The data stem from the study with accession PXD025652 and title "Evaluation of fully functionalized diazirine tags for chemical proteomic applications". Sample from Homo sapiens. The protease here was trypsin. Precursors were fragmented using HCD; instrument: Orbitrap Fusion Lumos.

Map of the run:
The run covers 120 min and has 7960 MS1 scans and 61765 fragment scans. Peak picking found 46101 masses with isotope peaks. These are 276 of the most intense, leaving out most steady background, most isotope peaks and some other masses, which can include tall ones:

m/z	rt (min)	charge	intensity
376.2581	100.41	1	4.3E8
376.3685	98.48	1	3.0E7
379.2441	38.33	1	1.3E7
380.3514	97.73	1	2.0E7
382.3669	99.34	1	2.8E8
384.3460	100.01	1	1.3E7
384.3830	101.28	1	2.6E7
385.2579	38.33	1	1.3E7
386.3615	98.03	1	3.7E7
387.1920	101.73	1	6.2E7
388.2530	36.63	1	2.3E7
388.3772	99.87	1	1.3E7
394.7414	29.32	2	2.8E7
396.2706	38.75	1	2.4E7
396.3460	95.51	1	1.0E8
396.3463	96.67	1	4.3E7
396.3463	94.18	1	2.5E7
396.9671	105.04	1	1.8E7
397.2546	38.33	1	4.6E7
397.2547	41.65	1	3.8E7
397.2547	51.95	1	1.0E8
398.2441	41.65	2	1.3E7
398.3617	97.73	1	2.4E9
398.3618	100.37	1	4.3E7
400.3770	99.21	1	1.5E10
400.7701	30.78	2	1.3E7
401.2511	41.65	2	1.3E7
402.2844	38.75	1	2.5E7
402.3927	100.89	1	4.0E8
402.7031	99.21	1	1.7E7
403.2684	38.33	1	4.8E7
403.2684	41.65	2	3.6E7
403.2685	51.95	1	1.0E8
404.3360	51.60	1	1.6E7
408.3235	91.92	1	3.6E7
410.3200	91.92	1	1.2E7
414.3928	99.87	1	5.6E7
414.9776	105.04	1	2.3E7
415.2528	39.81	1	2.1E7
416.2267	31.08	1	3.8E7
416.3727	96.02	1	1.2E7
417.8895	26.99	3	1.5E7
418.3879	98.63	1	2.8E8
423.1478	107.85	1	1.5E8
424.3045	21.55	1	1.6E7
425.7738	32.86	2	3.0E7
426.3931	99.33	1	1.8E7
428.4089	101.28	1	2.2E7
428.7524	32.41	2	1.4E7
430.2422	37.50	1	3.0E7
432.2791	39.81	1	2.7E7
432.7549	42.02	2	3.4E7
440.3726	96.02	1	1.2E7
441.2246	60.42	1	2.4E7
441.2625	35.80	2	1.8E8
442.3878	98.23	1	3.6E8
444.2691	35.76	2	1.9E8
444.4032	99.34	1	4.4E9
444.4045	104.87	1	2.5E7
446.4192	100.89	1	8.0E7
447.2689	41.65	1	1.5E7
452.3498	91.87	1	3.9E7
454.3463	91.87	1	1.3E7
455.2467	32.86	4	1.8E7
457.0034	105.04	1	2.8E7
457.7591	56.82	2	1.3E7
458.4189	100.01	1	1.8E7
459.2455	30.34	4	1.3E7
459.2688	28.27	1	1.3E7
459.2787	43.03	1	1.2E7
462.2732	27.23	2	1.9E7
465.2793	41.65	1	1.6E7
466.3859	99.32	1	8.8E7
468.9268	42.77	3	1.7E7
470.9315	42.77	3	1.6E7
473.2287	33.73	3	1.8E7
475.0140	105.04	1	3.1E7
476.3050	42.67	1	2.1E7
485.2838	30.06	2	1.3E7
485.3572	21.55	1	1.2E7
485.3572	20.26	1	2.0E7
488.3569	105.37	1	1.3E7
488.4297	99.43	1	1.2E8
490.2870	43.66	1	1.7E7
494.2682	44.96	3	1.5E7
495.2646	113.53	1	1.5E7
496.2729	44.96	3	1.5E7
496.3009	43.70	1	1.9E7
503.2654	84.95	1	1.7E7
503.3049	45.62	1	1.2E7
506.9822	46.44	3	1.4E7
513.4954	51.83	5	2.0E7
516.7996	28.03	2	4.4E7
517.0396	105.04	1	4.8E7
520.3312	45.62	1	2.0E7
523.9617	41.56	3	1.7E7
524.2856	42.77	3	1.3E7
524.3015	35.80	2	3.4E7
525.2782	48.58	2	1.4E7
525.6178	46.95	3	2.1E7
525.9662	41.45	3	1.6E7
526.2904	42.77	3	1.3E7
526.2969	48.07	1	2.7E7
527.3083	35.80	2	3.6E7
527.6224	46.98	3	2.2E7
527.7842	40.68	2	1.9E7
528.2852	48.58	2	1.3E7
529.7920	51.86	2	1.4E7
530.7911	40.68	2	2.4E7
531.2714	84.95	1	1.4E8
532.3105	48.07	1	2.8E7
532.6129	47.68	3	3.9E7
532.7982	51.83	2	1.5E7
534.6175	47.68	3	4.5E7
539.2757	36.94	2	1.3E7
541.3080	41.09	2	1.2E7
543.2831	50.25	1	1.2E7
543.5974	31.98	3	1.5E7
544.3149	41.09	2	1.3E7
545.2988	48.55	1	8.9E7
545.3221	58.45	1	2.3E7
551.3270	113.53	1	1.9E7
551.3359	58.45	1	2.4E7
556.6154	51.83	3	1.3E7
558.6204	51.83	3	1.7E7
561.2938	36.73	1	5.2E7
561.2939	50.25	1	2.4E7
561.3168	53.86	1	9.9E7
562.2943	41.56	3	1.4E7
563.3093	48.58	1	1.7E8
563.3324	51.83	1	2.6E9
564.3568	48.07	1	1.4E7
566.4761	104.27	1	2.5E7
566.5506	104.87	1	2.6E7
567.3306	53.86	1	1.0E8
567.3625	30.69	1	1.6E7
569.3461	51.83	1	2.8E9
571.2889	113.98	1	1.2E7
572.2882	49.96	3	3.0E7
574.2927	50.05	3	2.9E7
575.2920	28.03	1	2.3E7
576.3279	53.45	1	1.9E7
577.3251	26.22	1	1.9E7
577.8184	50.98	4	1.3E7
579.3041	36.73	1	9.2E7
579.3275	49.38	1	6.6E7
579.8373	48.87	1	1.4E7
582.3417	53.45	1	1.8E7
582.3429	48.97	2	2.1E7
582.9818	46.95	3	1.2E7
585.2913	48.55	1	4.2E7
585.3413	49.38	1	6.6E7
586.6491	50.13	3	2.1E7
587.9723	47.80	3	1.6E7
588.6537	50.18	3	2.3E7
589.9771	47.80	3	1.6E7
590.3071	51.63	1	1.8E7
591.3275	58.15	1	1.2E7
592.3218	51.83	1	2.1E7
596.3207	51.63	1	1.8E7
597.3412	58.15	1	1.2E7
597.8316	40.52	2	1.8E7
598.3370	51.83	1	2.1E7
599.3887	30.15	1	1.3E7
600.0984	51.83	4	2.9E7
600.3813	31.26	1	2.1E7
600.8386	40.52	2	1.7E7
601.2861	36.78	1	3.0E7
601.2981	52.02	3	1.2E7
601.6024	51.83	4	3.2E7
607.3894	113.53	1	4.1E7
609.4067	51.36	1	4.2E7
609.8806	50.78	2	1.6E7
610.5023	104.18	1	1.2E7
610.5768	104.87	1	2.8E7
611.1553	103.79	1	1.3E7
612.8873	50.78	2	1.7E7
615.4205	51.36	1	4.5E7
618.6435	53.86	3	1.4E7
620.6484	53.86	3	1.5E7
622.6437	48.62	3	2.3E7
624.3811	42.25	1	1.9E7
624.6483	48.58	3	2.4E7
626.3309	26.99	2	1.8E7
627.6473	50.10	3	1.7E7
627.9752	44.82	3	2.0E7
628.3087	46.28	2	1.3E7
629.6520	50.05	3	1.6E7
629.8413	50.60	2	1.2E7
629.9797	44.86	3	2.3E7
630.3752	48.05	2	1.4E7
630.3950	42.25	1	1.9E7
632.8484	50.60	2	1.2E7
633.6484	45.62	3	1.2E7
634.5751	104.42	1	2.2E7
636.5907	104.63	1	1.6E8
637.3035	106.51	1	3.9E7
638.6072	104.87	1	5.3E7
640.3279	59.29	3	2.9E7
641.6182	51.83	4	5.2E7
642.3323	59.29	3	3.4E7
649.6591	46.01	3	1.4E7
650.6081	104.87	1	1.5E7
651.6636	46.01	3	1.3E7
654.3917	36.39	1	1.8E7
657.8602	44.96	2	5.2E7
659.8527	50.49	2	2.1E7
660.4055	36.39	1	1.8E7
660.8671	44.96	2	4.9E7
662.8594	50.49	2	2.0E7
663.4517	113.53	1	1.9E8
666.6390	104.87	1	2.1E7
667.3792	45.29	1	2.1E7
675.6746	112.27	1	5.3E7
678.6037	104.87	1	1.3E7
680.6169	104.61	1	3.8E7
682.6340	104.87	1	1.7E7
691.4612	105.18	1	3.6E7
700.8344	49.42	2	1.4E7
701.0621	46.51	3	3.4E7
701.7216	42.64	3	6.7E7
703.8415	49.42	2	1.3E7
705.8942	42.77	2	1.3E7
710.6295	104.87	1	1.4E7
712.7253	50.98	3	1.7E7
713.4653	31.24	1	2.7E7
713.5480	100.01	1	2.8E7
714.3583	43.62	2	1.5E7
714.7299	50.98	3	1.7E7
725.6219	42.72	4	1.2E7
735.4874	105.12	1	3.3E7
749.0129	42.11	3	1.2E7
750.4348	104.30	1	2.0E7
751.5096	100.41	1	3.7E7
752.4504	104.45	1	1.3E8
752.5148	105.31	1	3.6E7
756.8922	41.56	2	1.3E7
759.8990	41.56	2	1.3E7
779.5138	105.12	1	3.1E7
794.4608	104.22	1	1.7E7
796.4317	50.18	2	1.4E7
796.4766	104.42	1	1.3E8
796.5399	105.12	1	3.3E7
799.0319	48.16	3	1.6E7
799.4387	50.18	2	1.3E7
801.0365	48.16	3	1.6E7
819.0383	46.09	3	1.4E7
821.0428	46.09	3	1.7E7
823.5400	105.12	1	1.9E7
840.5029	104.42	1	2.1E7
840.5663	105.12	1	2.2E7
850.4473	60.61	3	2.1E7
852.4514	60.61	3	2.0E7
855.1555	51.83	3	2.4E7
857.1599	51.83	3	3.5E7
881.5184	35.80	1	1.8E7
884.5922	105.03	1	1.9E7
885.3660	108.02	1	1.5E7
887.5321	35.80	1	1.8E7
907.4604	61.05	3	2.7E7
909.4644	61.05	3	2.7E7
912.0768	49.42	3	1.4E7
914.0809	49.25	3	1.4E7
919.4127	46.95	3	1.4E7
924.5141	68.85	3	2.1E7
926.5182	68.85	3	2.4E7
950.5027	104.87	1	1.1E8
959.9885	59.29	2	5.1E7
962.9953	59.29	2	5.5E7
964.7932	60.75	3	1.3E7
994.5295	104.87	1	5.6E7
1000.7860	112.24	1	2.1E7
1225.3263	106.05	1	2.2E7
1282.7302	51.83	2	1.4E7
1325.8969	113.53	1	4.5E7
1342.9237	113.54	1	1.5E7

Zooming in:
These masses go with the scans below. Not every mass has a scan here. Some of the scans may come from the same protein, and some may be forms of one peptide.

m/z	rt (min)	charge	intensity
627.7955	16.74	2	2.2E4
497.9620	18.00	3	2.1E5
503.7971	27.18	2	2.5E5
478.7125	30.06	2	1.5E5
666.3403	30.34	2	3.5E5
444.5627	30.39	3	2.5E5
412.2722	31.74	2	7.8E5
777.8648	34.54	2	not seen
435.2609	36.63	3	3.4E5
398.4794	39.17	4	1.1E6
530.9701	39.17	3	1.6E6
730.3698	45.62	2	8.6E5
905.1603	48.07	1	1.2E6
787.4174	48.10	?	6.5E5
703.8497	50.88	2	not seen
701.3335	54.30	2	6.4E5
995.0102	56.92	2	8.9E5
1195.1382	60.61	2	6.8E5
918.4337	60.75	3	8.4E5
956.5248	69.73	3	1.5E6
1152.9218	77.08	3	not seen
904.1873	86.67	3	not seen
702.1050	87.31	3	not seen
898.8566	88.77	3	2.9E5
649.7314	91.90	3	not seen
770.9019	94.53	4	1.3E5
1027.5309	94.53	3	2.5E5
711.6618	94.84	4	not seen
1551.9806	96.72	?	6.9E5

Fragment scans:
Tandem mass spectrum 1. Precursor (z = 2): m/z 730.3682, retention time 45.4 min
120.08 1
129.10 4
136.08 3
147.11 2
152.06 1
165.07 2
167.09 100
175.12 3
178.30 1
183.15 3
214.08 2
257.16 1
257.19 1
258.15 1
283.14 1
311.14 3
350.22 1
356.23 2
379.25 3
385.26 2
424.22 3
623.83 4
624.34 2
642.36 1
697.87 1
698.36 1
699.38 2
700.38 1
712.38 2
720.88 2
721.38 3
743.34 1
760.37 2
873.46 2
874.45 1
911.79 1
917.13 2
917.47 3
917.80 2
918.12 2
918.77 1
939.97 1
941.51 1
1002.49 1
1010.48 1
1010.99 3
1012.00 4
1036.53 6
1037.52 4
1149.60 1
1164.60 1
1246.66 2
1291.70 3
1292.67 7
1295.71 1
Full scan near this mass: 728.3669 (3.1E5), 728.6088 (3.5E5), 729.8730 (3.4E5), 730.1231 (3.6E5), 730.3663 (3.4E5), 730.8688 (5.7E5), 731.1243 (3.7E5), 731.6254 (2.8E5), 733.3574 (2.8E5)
Ranking:
1. [+27.9949]-GQPIYIQFSNHK 0.85
2. another sequence or form 0.15
Ions assigned:
m/z 120.08: imm F
m/z 129.10: y1-H2O
m/z 136.08: imm Y
m/z 147.11: y1
m/z 214.08: b2
m/z 283.14: a3
m/z 311.14: b3
m/z 424.22: b4
m/z 623.83: y10 2+
m/z 700.38: b6
m/z 743.34: y6-NH3
m/z 760.37: y6
m/z 873.46: y7
m/z 1036.53: y8
m/z 1149.60: y9
m/z 1246.66: y10

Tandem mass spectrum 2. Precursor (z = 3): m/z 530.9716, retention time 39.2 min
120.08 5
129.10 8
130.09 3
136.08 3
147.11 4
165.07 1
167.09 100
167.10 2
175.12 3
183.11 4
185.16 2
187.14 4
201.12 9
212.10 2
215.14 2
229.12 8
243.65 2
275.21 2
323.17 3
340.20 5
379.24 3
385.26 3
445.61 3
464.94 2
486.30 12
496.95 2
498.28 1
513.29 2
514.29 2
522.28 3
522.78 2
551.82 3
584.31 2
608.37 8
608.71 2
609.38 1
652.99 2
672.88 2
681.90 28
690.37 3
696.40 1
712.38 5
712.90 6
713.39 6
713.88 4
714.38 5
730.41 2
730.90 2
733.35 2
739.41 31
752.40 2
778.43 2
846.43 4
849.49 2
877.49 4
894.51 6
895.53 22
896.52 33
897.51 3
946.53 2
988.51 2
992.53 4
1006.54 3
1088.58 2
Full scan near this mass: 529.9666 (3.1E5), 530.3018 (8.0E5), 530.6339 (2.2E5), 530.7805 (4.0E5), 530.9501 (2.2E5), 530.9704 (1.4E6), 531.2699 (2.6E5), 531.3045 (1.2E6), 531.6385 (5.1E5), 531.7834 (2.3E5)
Ranking:
1. LDFLRPYTVPNKK 0.99
Ions assigned:
m/z 120.08: imm F
m/z 129.10: y1-H2O
m/z 130.09: y1-NH3
m/z 136.08: imm Y
m/z 147.11: y1
m/z 201.12: a2
m/z 229.12: b2
m/z 243.65: y4 2+
m/z 275.21: y2
m/z 340.20: PNK internal
m/z 486.30: y4
m/z 551.82: y9 2+
m/z 608.37: y10 2+
m/z 681.90: y11 2+
m/z 730.90: y12-NH3 2+
m/z 739.41: y12 2+
m/z 849.49: y7
m/z 946.53: y8
m/z 988.51: b8-H2O
m/z 1006.54: b8
m/z 1088.58: b9-NH3

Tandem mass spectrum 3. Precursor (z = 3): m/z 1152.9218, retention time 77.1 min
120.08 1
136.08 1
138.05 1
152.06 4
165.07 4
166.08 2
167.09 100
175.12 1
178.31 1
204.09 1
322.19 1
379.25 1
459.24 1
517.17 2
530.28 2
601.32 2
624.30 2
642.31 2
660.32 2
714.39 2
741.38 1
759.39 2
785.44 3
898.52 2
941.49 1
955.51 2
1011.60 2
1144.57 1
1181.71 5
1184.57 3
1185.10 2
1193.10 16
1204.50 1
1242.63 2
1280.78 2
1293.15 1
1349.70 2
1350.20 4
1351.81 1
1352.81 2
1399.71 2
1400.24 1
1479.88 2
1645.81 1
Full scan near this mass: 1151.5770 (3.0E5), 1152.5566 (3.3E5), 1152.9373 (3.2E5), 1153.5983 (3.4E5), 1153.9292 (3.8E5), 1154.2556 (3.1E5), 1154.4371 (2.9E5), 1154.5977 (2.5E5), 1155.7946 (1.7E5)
Ranking:
1. AASTESLVLTVPC[+57.0215]GSDSTNSQAVGLLLALAAHFR 0.99
Ions assigned:
m/z 120.08: imm F
m/z 175.12: y1
m/z 322.19: y2
m/z 459.24: y3
m/z 517.17: PC[+57.0215]GSD internal
m/z 530.28: y4
m/z 601.32: y5
m/z 642.31: b7-H2O
m/z 660.32: b7
m/z 714.39: y6
m/z 741.38: b8-H2O
m/z 759.39: b8
m/z 785.44: y7
m/z 898.52: y8
m/z 955.51: b10-H2O
m/z 1011.60: y9
m/z 1144.57: y22 2+
m/z 1181.71: y11
m/z 1184.57: y23-NH3 2+
m/z 1193.10: y23 2+
m/z 1242.63: y24 2+
m/z 1280.78: y12
m/z 1293.15: y25 2+
m/z 1349.70: y26 2+
m/z 1350.20: y26 2+ isotope
m/z 1351.81: y13
m/z 1352.81: y13 isotope
m/z 1479.88: y14

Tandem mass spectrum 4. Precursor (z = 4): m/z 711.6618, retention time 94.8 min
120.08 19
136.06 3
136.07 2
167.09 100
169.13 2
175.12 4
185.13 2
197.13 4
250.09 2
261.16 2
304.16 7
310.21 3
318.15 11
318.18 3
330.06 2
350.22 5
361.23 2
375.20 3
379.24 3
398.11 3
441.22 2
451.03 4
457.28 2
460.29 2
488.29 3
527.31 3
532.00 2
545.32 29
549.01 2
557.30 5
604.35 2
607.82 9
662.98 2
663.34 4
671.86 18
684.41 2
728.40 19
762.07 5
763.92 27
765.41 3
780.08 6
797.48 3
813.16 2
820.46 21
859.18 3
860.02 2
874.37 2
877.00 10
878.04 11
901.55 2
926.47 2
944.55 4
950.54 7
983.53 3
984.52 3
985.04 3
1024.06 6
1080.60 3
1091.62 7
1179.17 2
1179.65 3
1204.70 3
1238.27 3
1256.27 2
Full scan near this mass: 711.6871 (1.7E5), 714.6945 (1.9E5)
Ranking:
1. LGFVAPVLFFILALQTGLSGLRPEER 0.99
Ions assigned:
m/z 120.08: imm F
m/z 169.13: PV-CO internal
m/z 175.12: y1
m/z 185.13: LA internal
m/z 197.13: PV internal
m/z 261.16: LF internal
m/z 304.16: y2
m/z 310.21: PVL internal
m/z 318.18: b3
m/z 375.20: GFVA internal
m/z 460.29: a5
m/z 488.29: b5
m/z 557.30: y10 2+
m/z 604.35: PVLFF internal
m/z 607.82: y11 2+
m/z 663.34: y12-NH3 2+
m/z 671.86: y12 2+
m/z 684.41: b7
m/z 728.40: y13 2+
m/z 763.92: y14 2+
m/z 797.48: b8
m/z 820.46: y15 2+
m/z 877.00: y16 2+
m/z 926.47: y8-NH3
m/z 944.55: b9
m/z 950.54: y17 2+
m/z 1024.06: y18 2+
m/z 1080.60: y19 2+
m/z 1091.62: b10
m/z 1204.70: b11

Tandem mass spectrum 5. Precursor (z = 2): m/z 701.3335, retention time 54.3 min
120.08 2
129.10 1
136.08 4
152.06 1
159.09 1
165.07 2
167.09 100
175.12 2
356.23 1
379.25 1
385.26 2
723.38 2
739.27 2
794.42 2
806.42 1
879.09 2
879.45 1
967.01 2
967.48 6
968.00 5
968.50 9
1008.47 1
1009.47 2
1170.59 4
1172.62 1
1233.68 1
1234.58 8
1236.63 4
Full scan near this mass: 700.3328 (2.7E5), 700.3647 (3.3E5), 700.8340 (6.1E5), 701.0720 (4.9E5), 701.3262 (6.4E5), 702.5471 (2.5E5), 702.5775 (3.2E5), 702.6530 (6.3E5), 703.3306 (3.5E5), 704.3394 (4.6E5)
Ranking: unassigned

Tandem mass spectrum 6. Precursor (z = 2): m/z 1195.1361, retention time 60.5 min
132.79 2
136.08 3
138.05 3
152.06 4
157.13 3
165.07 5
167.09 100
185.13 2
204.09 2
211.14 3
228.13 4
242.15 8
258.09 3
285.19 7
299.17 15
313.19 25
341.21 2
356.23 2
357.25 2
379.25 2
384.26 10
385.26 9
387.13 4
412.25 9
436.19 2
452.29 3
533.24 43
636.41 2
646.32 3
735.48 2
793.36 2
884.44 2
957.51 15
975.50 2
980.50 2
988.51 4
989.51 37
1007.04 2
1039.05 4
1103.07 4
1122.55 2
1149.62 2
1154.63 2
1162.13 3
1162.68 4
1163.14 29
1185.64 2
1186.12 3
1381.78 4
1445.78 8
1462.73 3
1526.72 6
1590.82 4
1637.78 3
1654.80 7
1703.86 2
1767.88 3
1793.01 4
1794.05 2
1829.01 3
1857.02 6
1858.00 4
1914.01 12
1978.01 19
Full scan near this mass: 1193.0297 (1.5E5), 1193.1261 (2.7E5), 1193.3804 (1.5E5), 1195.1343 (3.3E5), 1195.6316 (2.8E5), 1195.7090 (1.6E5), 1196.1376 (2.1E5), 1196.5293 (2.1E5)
Ranking:
1. AIGAVPLIQGEYMIPC[+57.0215]EKVSTL 0.80
2. another sequence or form 0.20
Ions assigned:
m/z 136.08: imm Y
m/z 157.13: a2
m/z 185.13: b2
m/z 228.13: GAV internal
m/z 242.15: b3
m/z 285.19: a4
m/z 299.17: IQG internal
m/z 313.19: b4
m/z 384.26: a5
m/z 412.25: b5
m/z 452.29: PLIQ internal
m/z 735.48: b8
m/z 884.44: y15 2+
m/z 980.50: y17-H2O 2+
m/z 989.51: y17 2+
m/z 1039.05: y18 2+
m/z 1103.07: y20 2+
m/z 1186.12: parent-H2O 2+
m/z 1526.72: y13
m/z 1637.78: y14-NH3
m/z 1654.80: y14
m/z 1767.88: y15
m/z 1978.01: y17

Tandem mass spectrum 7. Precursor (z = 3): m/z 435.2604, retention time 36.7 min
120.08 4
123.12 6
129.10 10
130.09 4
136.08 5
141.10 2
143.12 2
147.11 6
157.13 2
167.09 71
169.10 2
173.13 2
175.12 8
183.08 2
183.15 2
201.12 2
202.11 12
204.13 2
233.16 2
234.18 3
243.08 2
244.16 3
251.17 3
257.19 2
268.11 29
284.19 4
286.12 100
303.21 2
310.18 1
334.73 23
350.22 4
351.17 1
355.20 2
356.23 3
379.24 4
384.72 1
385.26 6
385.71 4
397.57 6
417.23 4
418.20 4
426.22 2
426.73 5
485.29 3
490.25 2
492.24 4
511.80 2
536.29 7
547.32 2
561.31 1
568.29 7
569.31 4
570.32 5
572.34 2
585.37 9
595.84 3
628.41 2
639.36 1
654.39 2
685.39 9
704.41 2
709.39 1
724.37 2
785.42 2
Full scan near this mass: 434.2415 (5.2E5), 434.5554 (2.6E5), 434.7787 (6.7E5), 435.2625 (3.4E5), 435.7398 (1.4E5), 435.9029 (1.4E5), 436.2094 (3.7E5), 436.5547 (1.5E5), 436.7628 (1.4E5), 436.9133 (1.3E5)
Ranking:
1. LPALTVHVTQPK 0.90
Ions assigned:
m/z 129.10: y1-H2O
m/z 130.09: y1-NH3
m/z 147.11: y1
m/z 183.15: a2
m/z 244.16: y2
m/z 355.20: y6 2+
m/z 397.57: y11 3+
m/z 511.80: y9 2+
m/z 547.32: y10 2+
m/z 572.34: y5
m/z 595.84: y11 2+
m/z 709.39: y6

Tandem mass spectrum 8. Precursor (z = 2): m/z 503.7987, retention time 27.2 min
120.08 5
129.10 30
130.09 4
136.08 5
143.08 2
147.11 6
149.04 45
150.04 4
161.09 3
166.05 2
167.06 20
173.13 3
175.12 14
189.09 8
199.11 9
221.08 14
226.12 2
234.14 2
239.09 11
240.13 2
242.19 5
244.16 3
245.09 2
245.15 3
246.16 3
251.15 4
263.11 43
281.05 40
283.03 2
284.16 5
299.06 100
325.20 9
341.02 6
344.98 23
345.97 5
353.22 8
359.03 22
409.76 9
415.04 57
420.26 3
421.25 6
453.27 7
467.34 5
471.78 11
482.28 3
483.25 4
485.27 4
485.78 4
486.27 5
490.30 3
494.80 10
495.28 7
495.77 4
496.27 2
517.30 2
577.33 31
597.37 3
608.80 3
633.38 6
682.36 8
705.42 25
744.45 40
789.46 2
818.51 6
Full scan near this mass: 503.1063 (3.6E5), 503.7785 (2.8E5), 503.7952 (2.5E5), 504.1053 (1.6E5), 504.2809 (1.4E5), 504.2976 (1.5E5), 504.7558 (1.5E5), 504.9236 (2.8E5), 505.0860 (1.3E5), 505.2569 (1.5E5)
Ranking:
1. TSIKSTTLR 0.99
Ions assigned:
m/z 161.09: a2
m/z 175.12: y1
m/z 189.09: b2
m/z 284.16: b3-H2O
m/z 353.22: y6 2+
m/z 409.76: y7 2+
m/z 453.27: y8 2+
m/z 490.30: y4
m/z 494.80: parent-H2O 2+
m/z 495.28: parent-NH3 2+
m/z 517.30: b5
m/z 577.33: y5
m/z 705.42: y6
m/z 818.51: y7

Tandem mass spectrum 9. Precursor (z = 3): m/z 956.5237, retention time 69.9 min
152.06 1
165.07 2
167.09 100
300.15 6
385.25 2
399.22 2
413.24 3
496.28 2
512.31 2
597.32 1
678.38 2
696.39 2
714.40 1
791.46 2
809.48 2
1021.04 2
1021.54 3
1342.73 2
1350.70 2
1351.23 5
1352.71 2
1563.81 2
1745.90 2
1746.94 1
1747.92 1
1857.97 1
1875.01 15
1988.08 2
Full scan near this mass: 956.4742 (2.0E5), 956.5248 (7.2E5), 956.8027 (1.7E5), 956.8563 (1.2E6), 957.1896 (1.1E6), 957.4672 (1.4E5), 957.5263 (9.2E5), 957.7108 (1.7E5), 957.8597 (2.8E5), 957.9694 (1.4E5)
Ranking:
1. VTAILDKLITM[+15.9949]TINEKQMYPSIQAK isolated at M+2 0.40
2. VTAILDKLITMTINEKQM[+15.9949]YPSIQAK isolated at M+2 0.15
3. another sequence or form 0.45
Ions assigned (best match):
m/z 385.25: b4
m/z 597.32: y10 2+
m/z 1021.54: b18-H2O 2+
m/z 1351.23: b24-H2O 2+

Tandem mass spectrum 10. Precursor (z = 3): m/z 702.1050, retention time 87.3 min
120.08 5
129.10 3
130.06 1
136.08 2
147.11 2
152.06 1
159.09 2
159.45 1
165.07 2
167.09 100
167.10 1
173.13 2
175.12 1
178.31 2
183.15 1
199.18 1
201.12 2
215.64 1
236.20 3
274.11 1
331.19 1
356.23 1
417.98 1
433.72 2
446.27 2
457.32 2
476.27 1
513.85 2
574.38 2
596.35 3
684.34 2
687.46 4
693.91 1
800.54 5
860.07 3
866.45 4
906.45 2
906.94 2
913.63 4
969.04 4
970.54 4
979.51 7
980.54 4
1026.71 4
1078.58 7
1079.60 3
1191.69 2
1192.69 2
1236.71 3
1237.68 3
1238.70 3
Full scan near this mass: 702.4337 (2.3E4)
Ranking:
1. TGDLSHLAAIVILLLKIWK 0.90
Ions assigned:
m/z 129.10: y1-H2O
m/z 147.11: y1
m/z 159.09: imm W
m/z 167.10: y2 2+
m/z 274.11: b3
m/z 433.72: b9 2+
m/z 446.27: y3
m/z 457.32: y7 2+
m/z 513.85: y8 2+
m/z 574.38: y4
m/z 596.35: b12 2+
m/z 687.46: y5
m/z 800.54: y6
m/z 866.45: b9
m/z 913.63: y7
m/z 979.51: b10
m/z 1026.71: y8
m/z 1078.58: b11
m/z 1191.69: b12
m/z 1192.69: b12 isotope

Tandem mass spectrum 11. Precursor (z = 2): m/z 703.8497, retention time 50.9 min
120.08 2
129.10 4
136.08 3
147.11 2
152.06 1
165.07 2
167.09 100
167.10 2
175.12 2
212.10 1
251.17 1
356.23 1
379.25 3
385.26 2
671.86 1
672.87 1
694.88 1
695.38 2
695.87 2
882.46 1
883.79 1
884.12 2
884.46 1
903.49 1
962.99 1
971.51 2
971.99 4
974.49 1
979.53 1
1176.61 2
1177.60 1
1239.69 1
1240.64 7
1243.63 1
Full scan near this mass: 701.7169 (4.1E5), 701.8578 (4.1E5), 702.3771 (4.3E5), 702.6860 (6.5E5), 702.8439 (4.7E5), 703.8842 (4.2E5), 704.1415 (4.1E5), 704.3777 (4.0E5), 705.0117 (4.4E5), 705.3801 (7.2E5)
Ranking:
1. TGAYM[+15.9949]VYILMTK 0.35
2. TGAYMVYILM[+15.9949]TK 0.25
3. another sequence or form 0.40
Ions assigned (best match):
m/z 129.10: y1-H2O
m/z 136.08: imm Y
m/z 147.11: y1
m/z 212.10: b3-H2O
m/z 671.86: parent-CH4SO 2+
m/z 1177.60: y9

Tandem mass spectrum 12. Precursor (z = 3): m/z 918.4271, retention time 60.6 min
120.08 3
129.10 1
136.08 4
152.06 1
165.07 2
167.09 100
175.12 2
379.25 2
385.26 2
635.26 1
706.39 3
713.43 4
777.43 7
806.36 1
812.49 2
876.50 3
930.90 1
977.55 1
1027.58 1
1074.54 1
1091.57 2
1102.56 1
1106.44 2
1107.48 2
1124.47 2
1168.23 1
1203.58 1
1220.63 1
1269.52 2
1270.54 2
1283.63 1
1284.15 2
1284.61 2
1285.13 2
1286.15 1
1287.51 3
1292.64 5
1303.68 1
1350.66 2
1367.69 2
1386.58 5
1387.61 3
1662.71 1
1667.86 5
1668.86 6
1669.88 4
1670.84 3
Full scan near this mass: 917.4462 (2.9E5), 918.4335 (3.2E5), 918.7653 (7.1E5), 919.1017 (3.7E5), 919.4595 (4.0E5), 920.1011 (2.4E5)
Ranking:
1. YNYHLDSSGSYVFENTVATVM[+15.9949]ALR 0.90
Ions assigned:
m/z 120.08: imm F
m/z 136.08: imm Y
m/z 175.12: y1
m/z 635.26: b11-H2O 2+
m/z 706.39: y6
m/z 713.43: y7-CH4SO
m/z 777.43: y7
m/z 806.36: b6
m/z 876.50: y8
m/z 930.90: b16-NH3 2+
m/z 977.55: y9
m/z 1027.58: y10-CH4SO
m/z 1074.54: y10-NH3
m/z 1091.57: y10
m/z 1106.44: b10-H2O
m/z 1124.47: b10
m/z 1203.58: y11-NH3
m/z 1220.63: y11
m/z 1269.52: b11-H2O
m/z 1287.51: b11
m/z 1350.66: y12-NH3
m/z 1367.69: y12
m/z 1386.58: b12
m/z 1662.71: b14

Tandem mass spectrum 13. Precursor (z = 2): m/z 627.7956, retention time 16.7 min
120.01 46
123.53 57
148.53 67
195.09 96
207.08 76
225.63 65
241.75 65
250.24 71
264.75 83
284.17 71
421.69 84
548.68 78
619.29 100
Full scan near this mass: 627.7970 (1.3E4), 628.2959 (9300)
Ranking:
1. HGGYKPSDEHK 0.45
2. another sequence or form 0.55
Ions assigned:
m/z 195.09: b2
m/z 284.17: y2
m/z 421.69: b8 2+
m/z 619.29: parent-NH3 2+

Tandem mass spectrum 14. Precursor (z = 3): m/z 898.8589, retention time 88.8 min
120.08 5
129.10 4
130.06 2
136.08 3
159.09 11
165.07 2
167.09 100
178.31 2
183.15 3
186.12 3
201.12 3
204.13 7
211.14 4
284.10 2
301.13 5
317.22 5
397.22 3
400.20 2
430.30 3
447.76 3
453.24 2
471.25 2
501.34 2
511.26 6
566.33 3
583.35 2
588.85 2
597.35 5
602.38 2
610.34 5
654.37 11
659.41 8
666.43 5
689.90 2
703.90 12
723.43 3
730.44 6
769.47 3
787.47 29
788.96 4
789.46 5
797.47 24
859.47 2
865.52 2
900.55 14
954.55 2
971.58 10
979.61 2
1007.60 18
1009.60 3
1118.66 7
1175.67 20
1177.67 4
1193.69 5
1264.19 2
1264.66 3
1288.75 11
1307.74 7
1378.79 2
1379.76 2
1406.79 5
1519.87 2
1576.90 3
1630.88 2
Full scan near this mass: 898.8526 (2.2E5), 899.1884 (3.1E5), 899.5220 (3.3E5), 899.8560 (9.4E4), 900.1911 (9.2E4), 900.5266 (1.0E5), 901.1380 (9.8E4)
Ranking:
1. VRPTVLMPLWNVLGFALGAGTALLGK 0.99
Ions assigned:
m/z 120.08: b2-NH3 2+
m/z 129.10: y1-H2O
m/z 159.09: imm W
m/z 183.15: PL-CO internal
m/z 186.12: y2-H2O
m/z 201.12: TV internal
m/z 204.13: y2
m/z 211.14: PL internal
m/z 301.13: WN internal
m/z 317.22: y3
m/z 397.22: PLW internal
m/z 400.20: WNV internal
m/z 430.30: y4
m/z 447.76: b8 2+
m/z 501.34: y5
m/z 511.26: PLWN internal
m/z 597.35: b10 2+
m/z 602.38: y6
m/z 610.34: PLWNV internal
m/z 654.37: b11 2+
m/z 659.41: y7
m/z 666.43: b6
m/z 703.90: b12 2+
m/z 730.44: y8
m/z 787.47: y9
m/z 788.96: b14 2+
m/z 789.46: b14 2+ isotope
m/z 797.47: b7
m/z 900.55: y10
m/z 954.55: b17 2+
m/z 971.58: y11
m/z 979.61: a9
m/z 1007.60: b9
m/z 1118.66: y12
m/z 1175.67: y13
m/z 1193.69: b10
m/z 1288.75: y14
m/z 1307.74: b11
m/z 1406.79: b12
m/z 1519.87: b13
m/z 1576.90: b14

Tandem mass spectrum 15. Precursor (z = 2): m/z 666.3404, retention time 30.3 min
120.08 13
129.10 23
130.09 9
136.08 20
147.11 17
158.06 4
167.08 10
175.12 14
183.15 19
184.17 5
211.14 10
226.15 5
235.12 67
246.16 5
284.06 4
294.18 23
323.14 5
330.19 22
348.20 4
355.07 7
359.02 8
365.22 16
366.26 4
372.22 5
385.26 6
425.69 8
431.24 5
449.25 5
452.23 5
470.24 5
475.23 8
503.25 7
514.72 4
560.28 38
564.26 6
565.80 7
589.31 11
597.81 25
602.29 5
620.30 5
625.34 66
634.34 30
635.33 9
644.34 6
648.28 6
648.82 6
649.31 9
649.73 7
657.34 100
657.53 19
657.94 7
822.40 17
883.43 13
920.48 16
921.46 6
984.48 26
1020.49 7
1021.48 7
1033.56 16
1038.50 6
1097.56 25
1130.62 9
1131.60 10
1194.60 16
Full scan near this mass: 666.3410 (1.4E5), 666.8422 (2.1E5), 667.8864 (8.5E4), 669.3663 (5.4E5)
Ranking:
1. HPLTGGGM[+15.9949]TVAFK 0.99
Ions assigned:
m/z 120.08: imm F
m/z 129.10: y1-H2O
m/z 130.09: y1-NH3
m/z 147.11: y1
m/z 183.15: PL-CO internal
m/z 211.14: PL internal
m/z 235.12: b2
m/z 294.18: y2
m/z 330.19: b3-H2O
m/z 348.20: b3
m/z 365.22: y3
m/z 425.69: b9-H2O 2+
m/z 431.24: b4-H2O
m/z 449.25: b4
m/z 475.23: b10-H2O 2+
m/z 589.31: y12-NH3 2+
m/z 597.81: y12 2+
m/z 634.34: parent-CH4SO 2+
m/z 657.34: parent-H2O 2+
m/z 883.43: y9
m/z 920.48: y10-CH4SO
m/z 984.48: y10
m/z 1020.49: b11-H2O
m/z 1033.56: y11-CH4SO
m/z 1038.50: b11
m/z 1097.56: y11
m/z 1130.62: y12-CH4SO
m/z 1194.60: y12

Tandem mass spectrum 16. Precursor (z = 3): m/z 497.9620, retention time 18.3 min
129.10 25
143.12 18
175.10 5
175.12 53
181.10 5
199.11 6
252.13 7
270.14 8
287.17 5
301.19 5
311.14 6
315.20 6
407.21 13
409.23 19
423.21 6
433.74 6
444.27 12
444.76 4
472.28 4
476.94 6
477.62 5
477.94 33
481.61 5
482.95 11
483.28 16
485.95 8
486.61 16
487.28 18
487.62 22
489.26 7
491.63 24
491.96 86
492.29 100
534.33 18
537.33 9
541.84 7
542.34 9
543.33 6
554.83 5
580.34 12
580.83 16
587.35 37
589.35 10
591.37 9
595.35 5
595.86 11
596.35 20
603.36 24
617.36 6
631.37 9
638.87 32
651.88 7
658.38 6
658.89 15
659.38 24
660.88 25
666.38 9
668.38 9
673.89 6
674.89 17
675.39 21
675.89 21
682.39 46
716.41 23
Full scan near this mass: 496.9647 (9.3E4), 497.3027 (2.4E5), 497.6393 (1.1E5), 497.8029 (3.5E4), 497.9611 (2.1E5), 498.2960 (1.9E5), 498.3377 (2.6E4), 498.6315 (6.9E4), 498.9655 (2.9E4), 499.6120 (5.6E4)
Ranking:
1. KSAPSTGGVK[+42.0470]KPHR 0.70
2. KSAPSTGGVKK[+42.0470]PHR 0.10
3. another sequence or form 0.20
Ions assigned (best match):
m/z 175.12: y1
m/z 199.11: b2-NH3
m/z 270.14: b3-NH3
m/z 287.17: b3
m/z 409.23: y3
m/z 491.96: parent-H2O 3+
m/z 492.29: parent-NH3 3+
m/z 554.83: y10 2+
m/z 603.36: y11 2+
m/z 638.87: y12 2+
m/z 659.38: b13 2+
m/z 682.39: y13 2+

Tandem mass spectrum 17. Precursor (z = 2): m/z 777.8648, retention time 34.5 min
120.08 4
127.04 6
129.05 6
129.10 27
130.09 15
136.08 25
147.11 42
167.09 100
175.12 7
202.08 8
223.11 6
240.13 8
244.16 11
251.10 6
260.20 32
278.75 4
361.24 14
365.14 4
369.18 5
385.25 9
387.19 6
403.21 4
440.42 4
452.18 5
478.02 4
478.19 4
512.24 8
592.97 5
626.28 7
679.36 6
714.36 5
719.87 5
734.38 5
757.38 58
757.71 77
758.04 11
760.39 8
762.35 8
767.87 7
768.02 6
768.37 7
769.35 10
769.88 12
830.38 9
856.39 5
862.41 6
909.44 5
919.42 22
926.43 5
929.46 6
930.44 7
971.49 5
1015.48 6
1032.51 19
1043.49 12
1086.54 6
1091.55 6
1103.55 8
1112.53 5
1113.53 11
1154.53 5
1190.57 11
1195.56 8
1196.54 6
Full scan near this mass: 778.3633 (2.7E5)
Ranking:
1. YSNSALGHVNC[+47.9847]TIK 0.90
Ions assigned:
m/z 129.10: y1-H2O
m/z 130.09: y1-NH3
m/z 136.08: imm Y
m/z 147.11: y1
m/z 223.11: a2
m/z 251.10: b2
m/z 260.20: y2
m/z 361.24: y3
m/z 365.14: b3
m/z 452.18: b4
m/z 512.24: y4
m/z 626.28: y5
m/z 769.35: parent-NH3 2+
m/z 830.38: b8
m/z 862.41: y7
m/z 919.42: y8
m/z 929.46: b9
m/z 1015.48: y9-NH3
m/z 1032.51: y9
m/z 1043.49: b10
m/z 1103.55: y10
m/z 1190.57: y11

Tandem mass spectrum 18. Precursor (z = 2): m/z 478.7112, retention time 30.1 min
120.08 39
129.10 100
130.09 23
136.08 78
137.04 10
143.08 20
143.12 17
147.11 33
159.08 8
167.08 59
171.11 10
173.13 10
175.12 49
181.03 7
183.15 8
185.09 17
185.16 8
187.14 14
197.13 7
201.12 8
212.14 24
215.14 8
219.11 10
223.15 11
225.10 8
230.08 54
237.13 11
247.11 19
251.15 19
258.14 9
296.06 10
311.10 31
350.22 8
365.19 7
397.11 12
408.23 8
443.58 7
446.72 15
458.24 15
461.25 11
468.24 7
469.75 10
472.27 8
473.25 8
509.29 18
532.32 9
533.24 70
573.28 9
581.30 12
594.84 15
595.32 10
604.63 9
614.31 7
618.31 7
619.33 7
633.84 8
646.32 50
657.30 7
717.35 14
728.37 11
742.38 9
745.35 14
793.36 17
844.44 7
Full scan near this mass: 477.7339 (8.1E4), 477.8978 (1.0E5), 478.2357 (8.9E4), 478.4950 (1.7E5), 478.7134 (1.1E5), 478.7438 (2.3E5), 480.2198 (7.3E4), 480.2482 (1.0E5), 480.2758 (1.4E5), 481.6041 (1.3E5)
Ranking:
1. YM[+15.9949]IPC[+57.0215]EK 0.98
Ions assigned:
m/z 129.10: y1-H2O
m/z 130.09: y1-NH3
m/z 136.08: imm Y
m/z 147.11: y1
m/z 247.11: b2-CH4SO
m/z 258.14: y2-H2O
m/z 311.10: b2
m/z 446.72: parent-CH4SO 2+
m/z 533.24: y4
m/z 646.32: y5
m/z 793.36: y6

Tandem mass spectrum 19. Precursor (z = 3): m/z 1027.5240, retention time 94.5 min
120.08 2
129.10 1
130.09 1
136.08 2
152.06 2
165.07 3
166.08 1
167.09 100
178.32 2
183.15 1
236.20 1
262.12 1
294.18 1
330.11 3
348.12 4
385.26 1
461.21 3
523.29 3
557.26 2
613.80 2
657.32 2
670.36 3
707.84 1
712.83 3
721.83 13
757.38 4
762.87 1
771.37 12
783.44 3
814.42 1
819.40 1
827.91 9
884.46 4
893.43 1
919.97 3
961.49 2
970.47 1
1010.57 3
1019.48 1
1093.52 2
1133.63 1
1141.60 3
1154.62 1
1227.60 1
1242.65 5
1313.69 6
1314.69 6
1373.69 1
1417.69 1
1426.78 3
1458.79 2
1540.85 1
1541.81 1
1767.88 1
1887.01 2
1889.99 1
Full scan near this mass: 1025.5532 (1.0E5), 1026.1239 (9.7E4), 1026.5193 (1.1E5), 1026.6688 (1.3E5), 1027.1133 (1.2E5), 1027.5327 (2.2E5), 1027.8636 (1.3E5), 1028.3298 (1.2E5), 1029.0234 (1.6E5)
Ranking:
1. NFSDEIRHNLSEVLLATMNILFTQFK 0.90
Ions assigned:
m/z 120.08: imm F
m/z 129.10: y1-H2O
m/z 130.09: y1-NH3
m/z 262.12: b2
m/z 294.18: y2
m/z 523.29: y4
m/z 557.26: b9 2+
m/z 613.80: b10 2+
m/z 657.32: b11 2+
m/z 670.36: y5
m/z 712.83: b12-H2O 2+
m/z 721.83: b12 2+
m/z 762.87: b13-NH3 2+
m/z 771.37: b13 2+
m/z 783.44: y6
m/z 819.40: b14-NH3 2+
m/z 827.91: b14 2+
m/z 884.46: b15 2+
m/z 919.97: b16 2+
m/z 961.49: b17-H2O 2+
m/z 1010.57: y8
m/z 1141.60: y9
m/z 1242.65: y10
m/z 1313.69: y11
m/z 1314.69: y11 isotope
m/z 1426.78: y12
m/z 1767.88: b15

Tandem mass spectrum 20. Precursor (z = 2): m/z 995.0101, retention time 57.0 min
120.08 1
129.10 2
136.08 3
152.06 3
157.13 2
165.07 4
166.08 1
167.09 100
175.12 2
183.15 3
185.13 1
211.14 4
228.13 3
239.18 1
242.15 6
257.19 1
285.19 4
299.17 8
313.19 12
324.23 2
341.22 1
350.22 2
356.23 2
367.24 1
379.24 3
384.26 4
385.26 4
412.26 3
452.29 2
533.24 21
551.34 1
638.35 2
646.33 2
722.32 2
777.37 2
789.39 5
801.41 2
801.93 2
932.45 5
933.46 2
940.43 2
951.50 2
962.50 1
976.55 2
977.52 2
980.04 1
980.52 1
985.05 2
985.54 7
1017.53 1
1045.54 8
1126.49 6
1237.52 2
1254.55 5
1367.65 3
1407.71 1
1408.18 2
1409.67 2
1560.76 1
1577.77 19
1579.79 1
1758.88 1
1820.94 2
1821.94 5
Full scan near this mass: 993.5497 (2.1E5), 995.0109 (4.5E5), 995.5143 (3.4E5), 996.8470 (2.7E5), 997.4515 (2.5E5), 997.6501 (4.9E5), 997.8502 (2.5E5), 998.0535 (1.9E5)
Ranking:
1. AIGAVPLIQGEYMIPC[+57.0215]EK 0.99
Ions assigned:
m/z 129.10: y1-H2O
m/z 136.08: imm Y
m/z 157.13: a2
m/z 185.13: b2
m/z 228.13: GAV internal
m/z 242.15: b3
m/z 285.19: a4
m/z 299.17: IQG internal
m/z 313.19: b4
m/z 324.23: PLI internal
m/z 341.22: IGAV internal
m/z 384.26: a5
m/z 412.26: b5
m/z 452.29: PLIQ internal
m/z 533.24: y4
m/z 638.35: PLIQGE internal
m/z 646.33: y5
m/z 777.37: y6
m/z 789.39: y13 2+
m/z 940.43: y7
m/z 1126.49: y9
m/z 1237.52: y10-NH3
m/z 1254.55: y10
m/z 1560.76: y13-NH3
m/z 1577.77: y13

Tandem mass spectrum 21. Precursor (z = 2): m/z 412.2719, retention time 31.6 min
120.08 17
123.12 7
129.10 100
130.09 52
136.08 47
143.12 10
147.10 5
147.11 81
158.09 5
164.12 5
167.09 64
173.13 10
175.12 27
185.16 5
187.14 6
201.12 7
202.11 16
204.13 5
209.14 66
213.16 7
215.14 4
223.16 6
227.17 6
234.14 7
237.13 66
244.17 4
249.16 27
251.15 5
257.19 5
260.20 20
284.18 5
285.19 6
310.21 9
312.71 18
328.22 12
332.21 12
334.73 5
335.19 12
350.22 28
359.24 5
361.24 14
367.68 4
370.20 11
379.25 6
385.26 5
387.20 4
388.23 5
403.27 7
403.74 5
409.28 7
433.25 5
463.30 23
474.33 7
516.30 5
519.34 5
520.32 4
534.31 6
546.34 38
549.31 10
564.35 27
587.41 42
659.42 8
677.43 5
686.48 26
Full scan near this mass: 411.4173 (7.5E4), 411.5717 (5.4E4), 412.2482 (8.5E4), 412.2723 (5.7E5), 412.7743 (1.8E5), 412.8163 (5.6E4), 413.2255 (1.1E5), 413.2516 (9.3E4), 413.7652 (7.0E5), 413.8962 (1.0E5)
Ranking:
1. HVLLTLK 0.90
2. HVLLTIK 0.05
Ions assigned (best match):
m/z 129.10: y1-H2O
m/z 130.09: y1-NH3
m/z 147.11: y1
m/z 185.16: VL-CO internal
m/z 187.14: LT-CO internal
m/z 209.14: a2
m/z 213.16: VL internal
m/z 215.14: LT internal
m/z 227.17: LL internal
m/z 237.13: b2
m/z 260.20: y2
m/z 310.21: LLT-H2O internal
m/z 328.22: LLT internal
m/z 332.21: b3-H2O
m/z 350.22: b3
m/z 361.24: y3
m/z 403.27: parent-H2O 2+
m/z 463.30: b4
m/z 474.33: y4
m/z 546.34: b5-H2O
m/z 564.35: b5
m/z 587.41: y5
m/z 659.42: b6-H2O
m/z 677.43: b6
m/z 686.48: y6

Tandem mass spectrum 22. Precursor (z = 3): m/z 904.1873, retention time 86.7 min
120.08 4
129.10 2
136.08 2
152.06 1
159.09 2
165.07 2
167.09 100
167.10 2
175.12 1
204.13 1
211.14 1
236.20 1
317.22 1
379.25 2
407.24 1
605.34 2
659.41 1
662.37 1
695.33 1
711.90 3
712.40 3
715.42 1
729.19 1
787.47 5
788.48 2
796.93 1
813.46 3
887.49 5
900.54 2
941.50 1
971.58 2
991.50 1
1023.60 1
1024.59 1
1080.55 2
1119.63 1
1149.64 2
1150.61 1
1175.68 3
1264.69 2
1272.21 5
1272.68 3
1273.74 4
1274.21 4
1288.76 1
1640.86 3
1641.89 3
Against scan 14, the neutral mass is about 15.99 Da heavier. Shared peaks include that scan's y2, y3, y7, y9, y10, y11, y13 and y14. Shifted by that mass, divided by the ion's charge: scan 14's b7 to 813.46, b9 to 1023.60, b10 2+ to 605.34, b11 2+ to 662.37, b12 2+ to 711.90.
Ranking:
1. VRPTVLM[+15.9949]PLWNVLGFALGAGTALLGK 0.90
Ions assigned:
m/z 120.08: b2-NH3 2+
m/z 129.10: y1-H2O
m/z 159.09: imm W
m/z 204.13: y2
m/z 317.22: y3
m/z 407.24: b7 2+
m/z 605.34: b10 2+
m/z 659.41: y7
m/z 662.37: b11 2+
m/z 711.90: b12 2+
m/z 712.40: b12 2+ isotope
m/z 787.47: y9
m/z 813.46: b7
m/z 900.54: y10
m/z 971.58: y11
m/z 1023.60: b9
m/z 1175.68: y13
m/z 1273.74: b25-H2O 2+
m/z 1274.21: b25-NH3 2+
m/z 1288.76: y14

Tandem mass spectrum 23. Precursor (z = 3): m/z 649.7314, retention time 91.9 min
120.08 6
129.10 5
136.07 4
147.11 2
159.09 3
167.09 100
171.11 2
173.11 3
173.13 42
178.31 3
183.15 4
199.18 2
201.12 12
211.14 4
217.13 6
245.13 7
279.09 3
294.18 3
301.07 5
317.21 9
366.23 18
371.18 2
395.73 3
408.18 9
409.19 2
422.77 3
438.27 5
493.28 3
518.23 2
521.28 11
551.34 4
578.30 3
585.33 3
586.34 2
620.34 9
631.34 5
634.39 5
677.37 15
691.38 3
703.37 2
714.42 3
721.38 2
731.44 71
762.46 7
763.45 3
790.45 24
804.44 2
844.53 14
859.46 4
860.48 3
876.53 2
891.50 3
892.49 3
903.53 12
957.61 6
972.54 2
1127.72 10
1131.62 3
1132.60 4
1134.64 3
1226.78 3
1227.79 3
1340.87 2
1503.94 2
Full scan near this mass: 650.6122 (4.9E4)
Ranking:
1. TVPFYLVGLLLPLLNFK 0.90
Ions assigned:
m/z 120.08: imm F
m/z 129.10: y1-H2O
m/z 136.07: imm Y
m/z 147.11: y1
m/z 171.11: GL internal
m/z 173.13: a2
m/z 183.15: LP-CO internal
m/z 201.12: b2
m/z 211.14: LP internal
m/z 217.13: PF-CO internal
m/z 245.13: PF internal
m/z 294.18: y2
m/z 366.23: y6 2+
m/z 422.77: y7 2+
m/z 438.27: PLLN internal
m/z 620.34: PFYLV internal
m/z 634.39: y5
m/z 677.37: PFYLVG internal
m/z 703.37: b6-H2O
m/z 714.42: y6-NH3
m/z 721.38: b6
m/z 731.44: y6
m/z 844.53: y7
m/z 859.46: b8-H2O
m/z 957.61: y8
m/z 972.54: b9-H2O
m/z 1127.72: y10
m/z 1226.78: y11
m/z 1227.79: y11 isotope

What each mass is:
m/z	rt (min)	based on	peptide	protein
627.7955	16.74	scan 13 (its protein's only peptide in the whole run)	HGGYKPSDEHK (only a guess)	CKB, if the peptide is right (rests on one peptide)
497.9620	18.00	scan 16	KSAPSTGGVK[+42.0470]KPHR (site uncertain)	H3-3A
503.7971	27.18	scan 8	TSIKSTTLR	ATP2A2
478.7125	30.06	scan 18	YM[+15.9949]IPC[+57.0215]EK	CTSD
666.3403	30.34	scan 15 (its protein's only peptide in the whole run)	HPLTGGGM[+15.9949]TVAFK	SQLE (rests on one peptide)
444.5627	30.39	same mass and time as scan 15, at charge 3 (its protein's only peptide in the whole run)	HPLTGGGM[+15.9949]TVAFK	SQLE (rests on one peptide)
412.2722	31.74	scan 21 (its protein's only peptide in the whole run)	HVLLTLK	NF1 (or a close relative) (rests on one peptide)
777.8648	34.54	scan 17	YSNSALGHVNC[+47.9847]TIK	RTN4
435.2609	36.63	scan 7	LPALTVHVTQPK	PSAP
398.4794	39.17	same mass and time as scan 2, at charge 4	LDFLRPYTVPNKK	PSMB7
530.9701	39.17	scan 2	LDFLRPYTVPNKK	PSMB7
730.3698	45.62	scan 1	[+27.9949]-GQPIYIQFSNHK	PTBP1
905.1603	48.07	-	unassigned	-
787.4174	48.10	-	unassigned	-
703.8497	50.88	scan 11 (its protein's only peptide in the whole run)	TGAYM[+15.9949]VYILMTK (only a guess)	ELOVL6, if the peptide is right (rests on one peptide)
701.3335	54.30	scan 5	unassigned	-
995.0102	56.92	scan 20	AIGAVPLIQGEYMIPC[+57.0215]EK	CTSD
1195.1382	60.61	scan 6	AIGAVPLIQGEYMIPC[+57.0215]EKVSTL (uncertain)	CTSD, if the peptide is right
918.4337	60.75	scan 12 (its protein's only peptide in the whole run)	YNYHLDSSGSYVFENTVATVM[+15.9949]ALR	AARS1 (rests on one peptide)
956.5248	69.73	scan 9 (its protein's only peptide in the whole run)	VTAILDKLITM[+15.9949]TINEKQMYPSIQAK isolated at M+2 (only a guess)	NF1, if the peptide is right (rests on one peptide)
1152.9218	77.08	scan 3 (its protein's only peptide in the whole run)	AASTESLVLTVPC[+57.0215]GSDSTNSQAVGLLLALAAHFR	GPAA1 (rests on one peptide)
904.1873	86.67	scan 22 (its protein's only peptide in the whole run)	VRPTVLM[+15.9949]PLWNVLGFALGAGTALLGK	COQ7 (rests on one peptide)
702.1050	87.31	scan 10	TGDLSHLAAIVILLLKIWK	KDELR2
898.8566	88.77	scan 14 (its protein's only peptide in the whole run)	VRPTVLMPLWNVLGFALGAGTALLGK	COQ7 (rests on one peptide)
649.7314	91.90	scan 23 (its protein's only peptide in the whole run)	TVPFYLVGLLLPLLNFK	SLC38A9 (rests on one peptide)
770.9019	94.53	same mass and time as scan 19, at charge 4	NFSDEIRHNLSEVLLATMNILFTQFK	NUP93
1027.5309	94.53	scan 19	NFSDEIRHNLSEVLLATMNILFTQFK	NUP93
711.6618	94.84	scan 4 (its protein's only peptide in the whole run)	LGFVAPVLFFILALQTGLSGLRPEER	RNF139 (rests on one peptide)
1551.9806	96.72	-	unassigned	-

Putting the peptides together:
- Scans 18 and 20: 2 peptides of Cathepsin D (CTSD, P07339). These scans cover residues 314-331 of its 412 residues. Scan 6 may belong here too.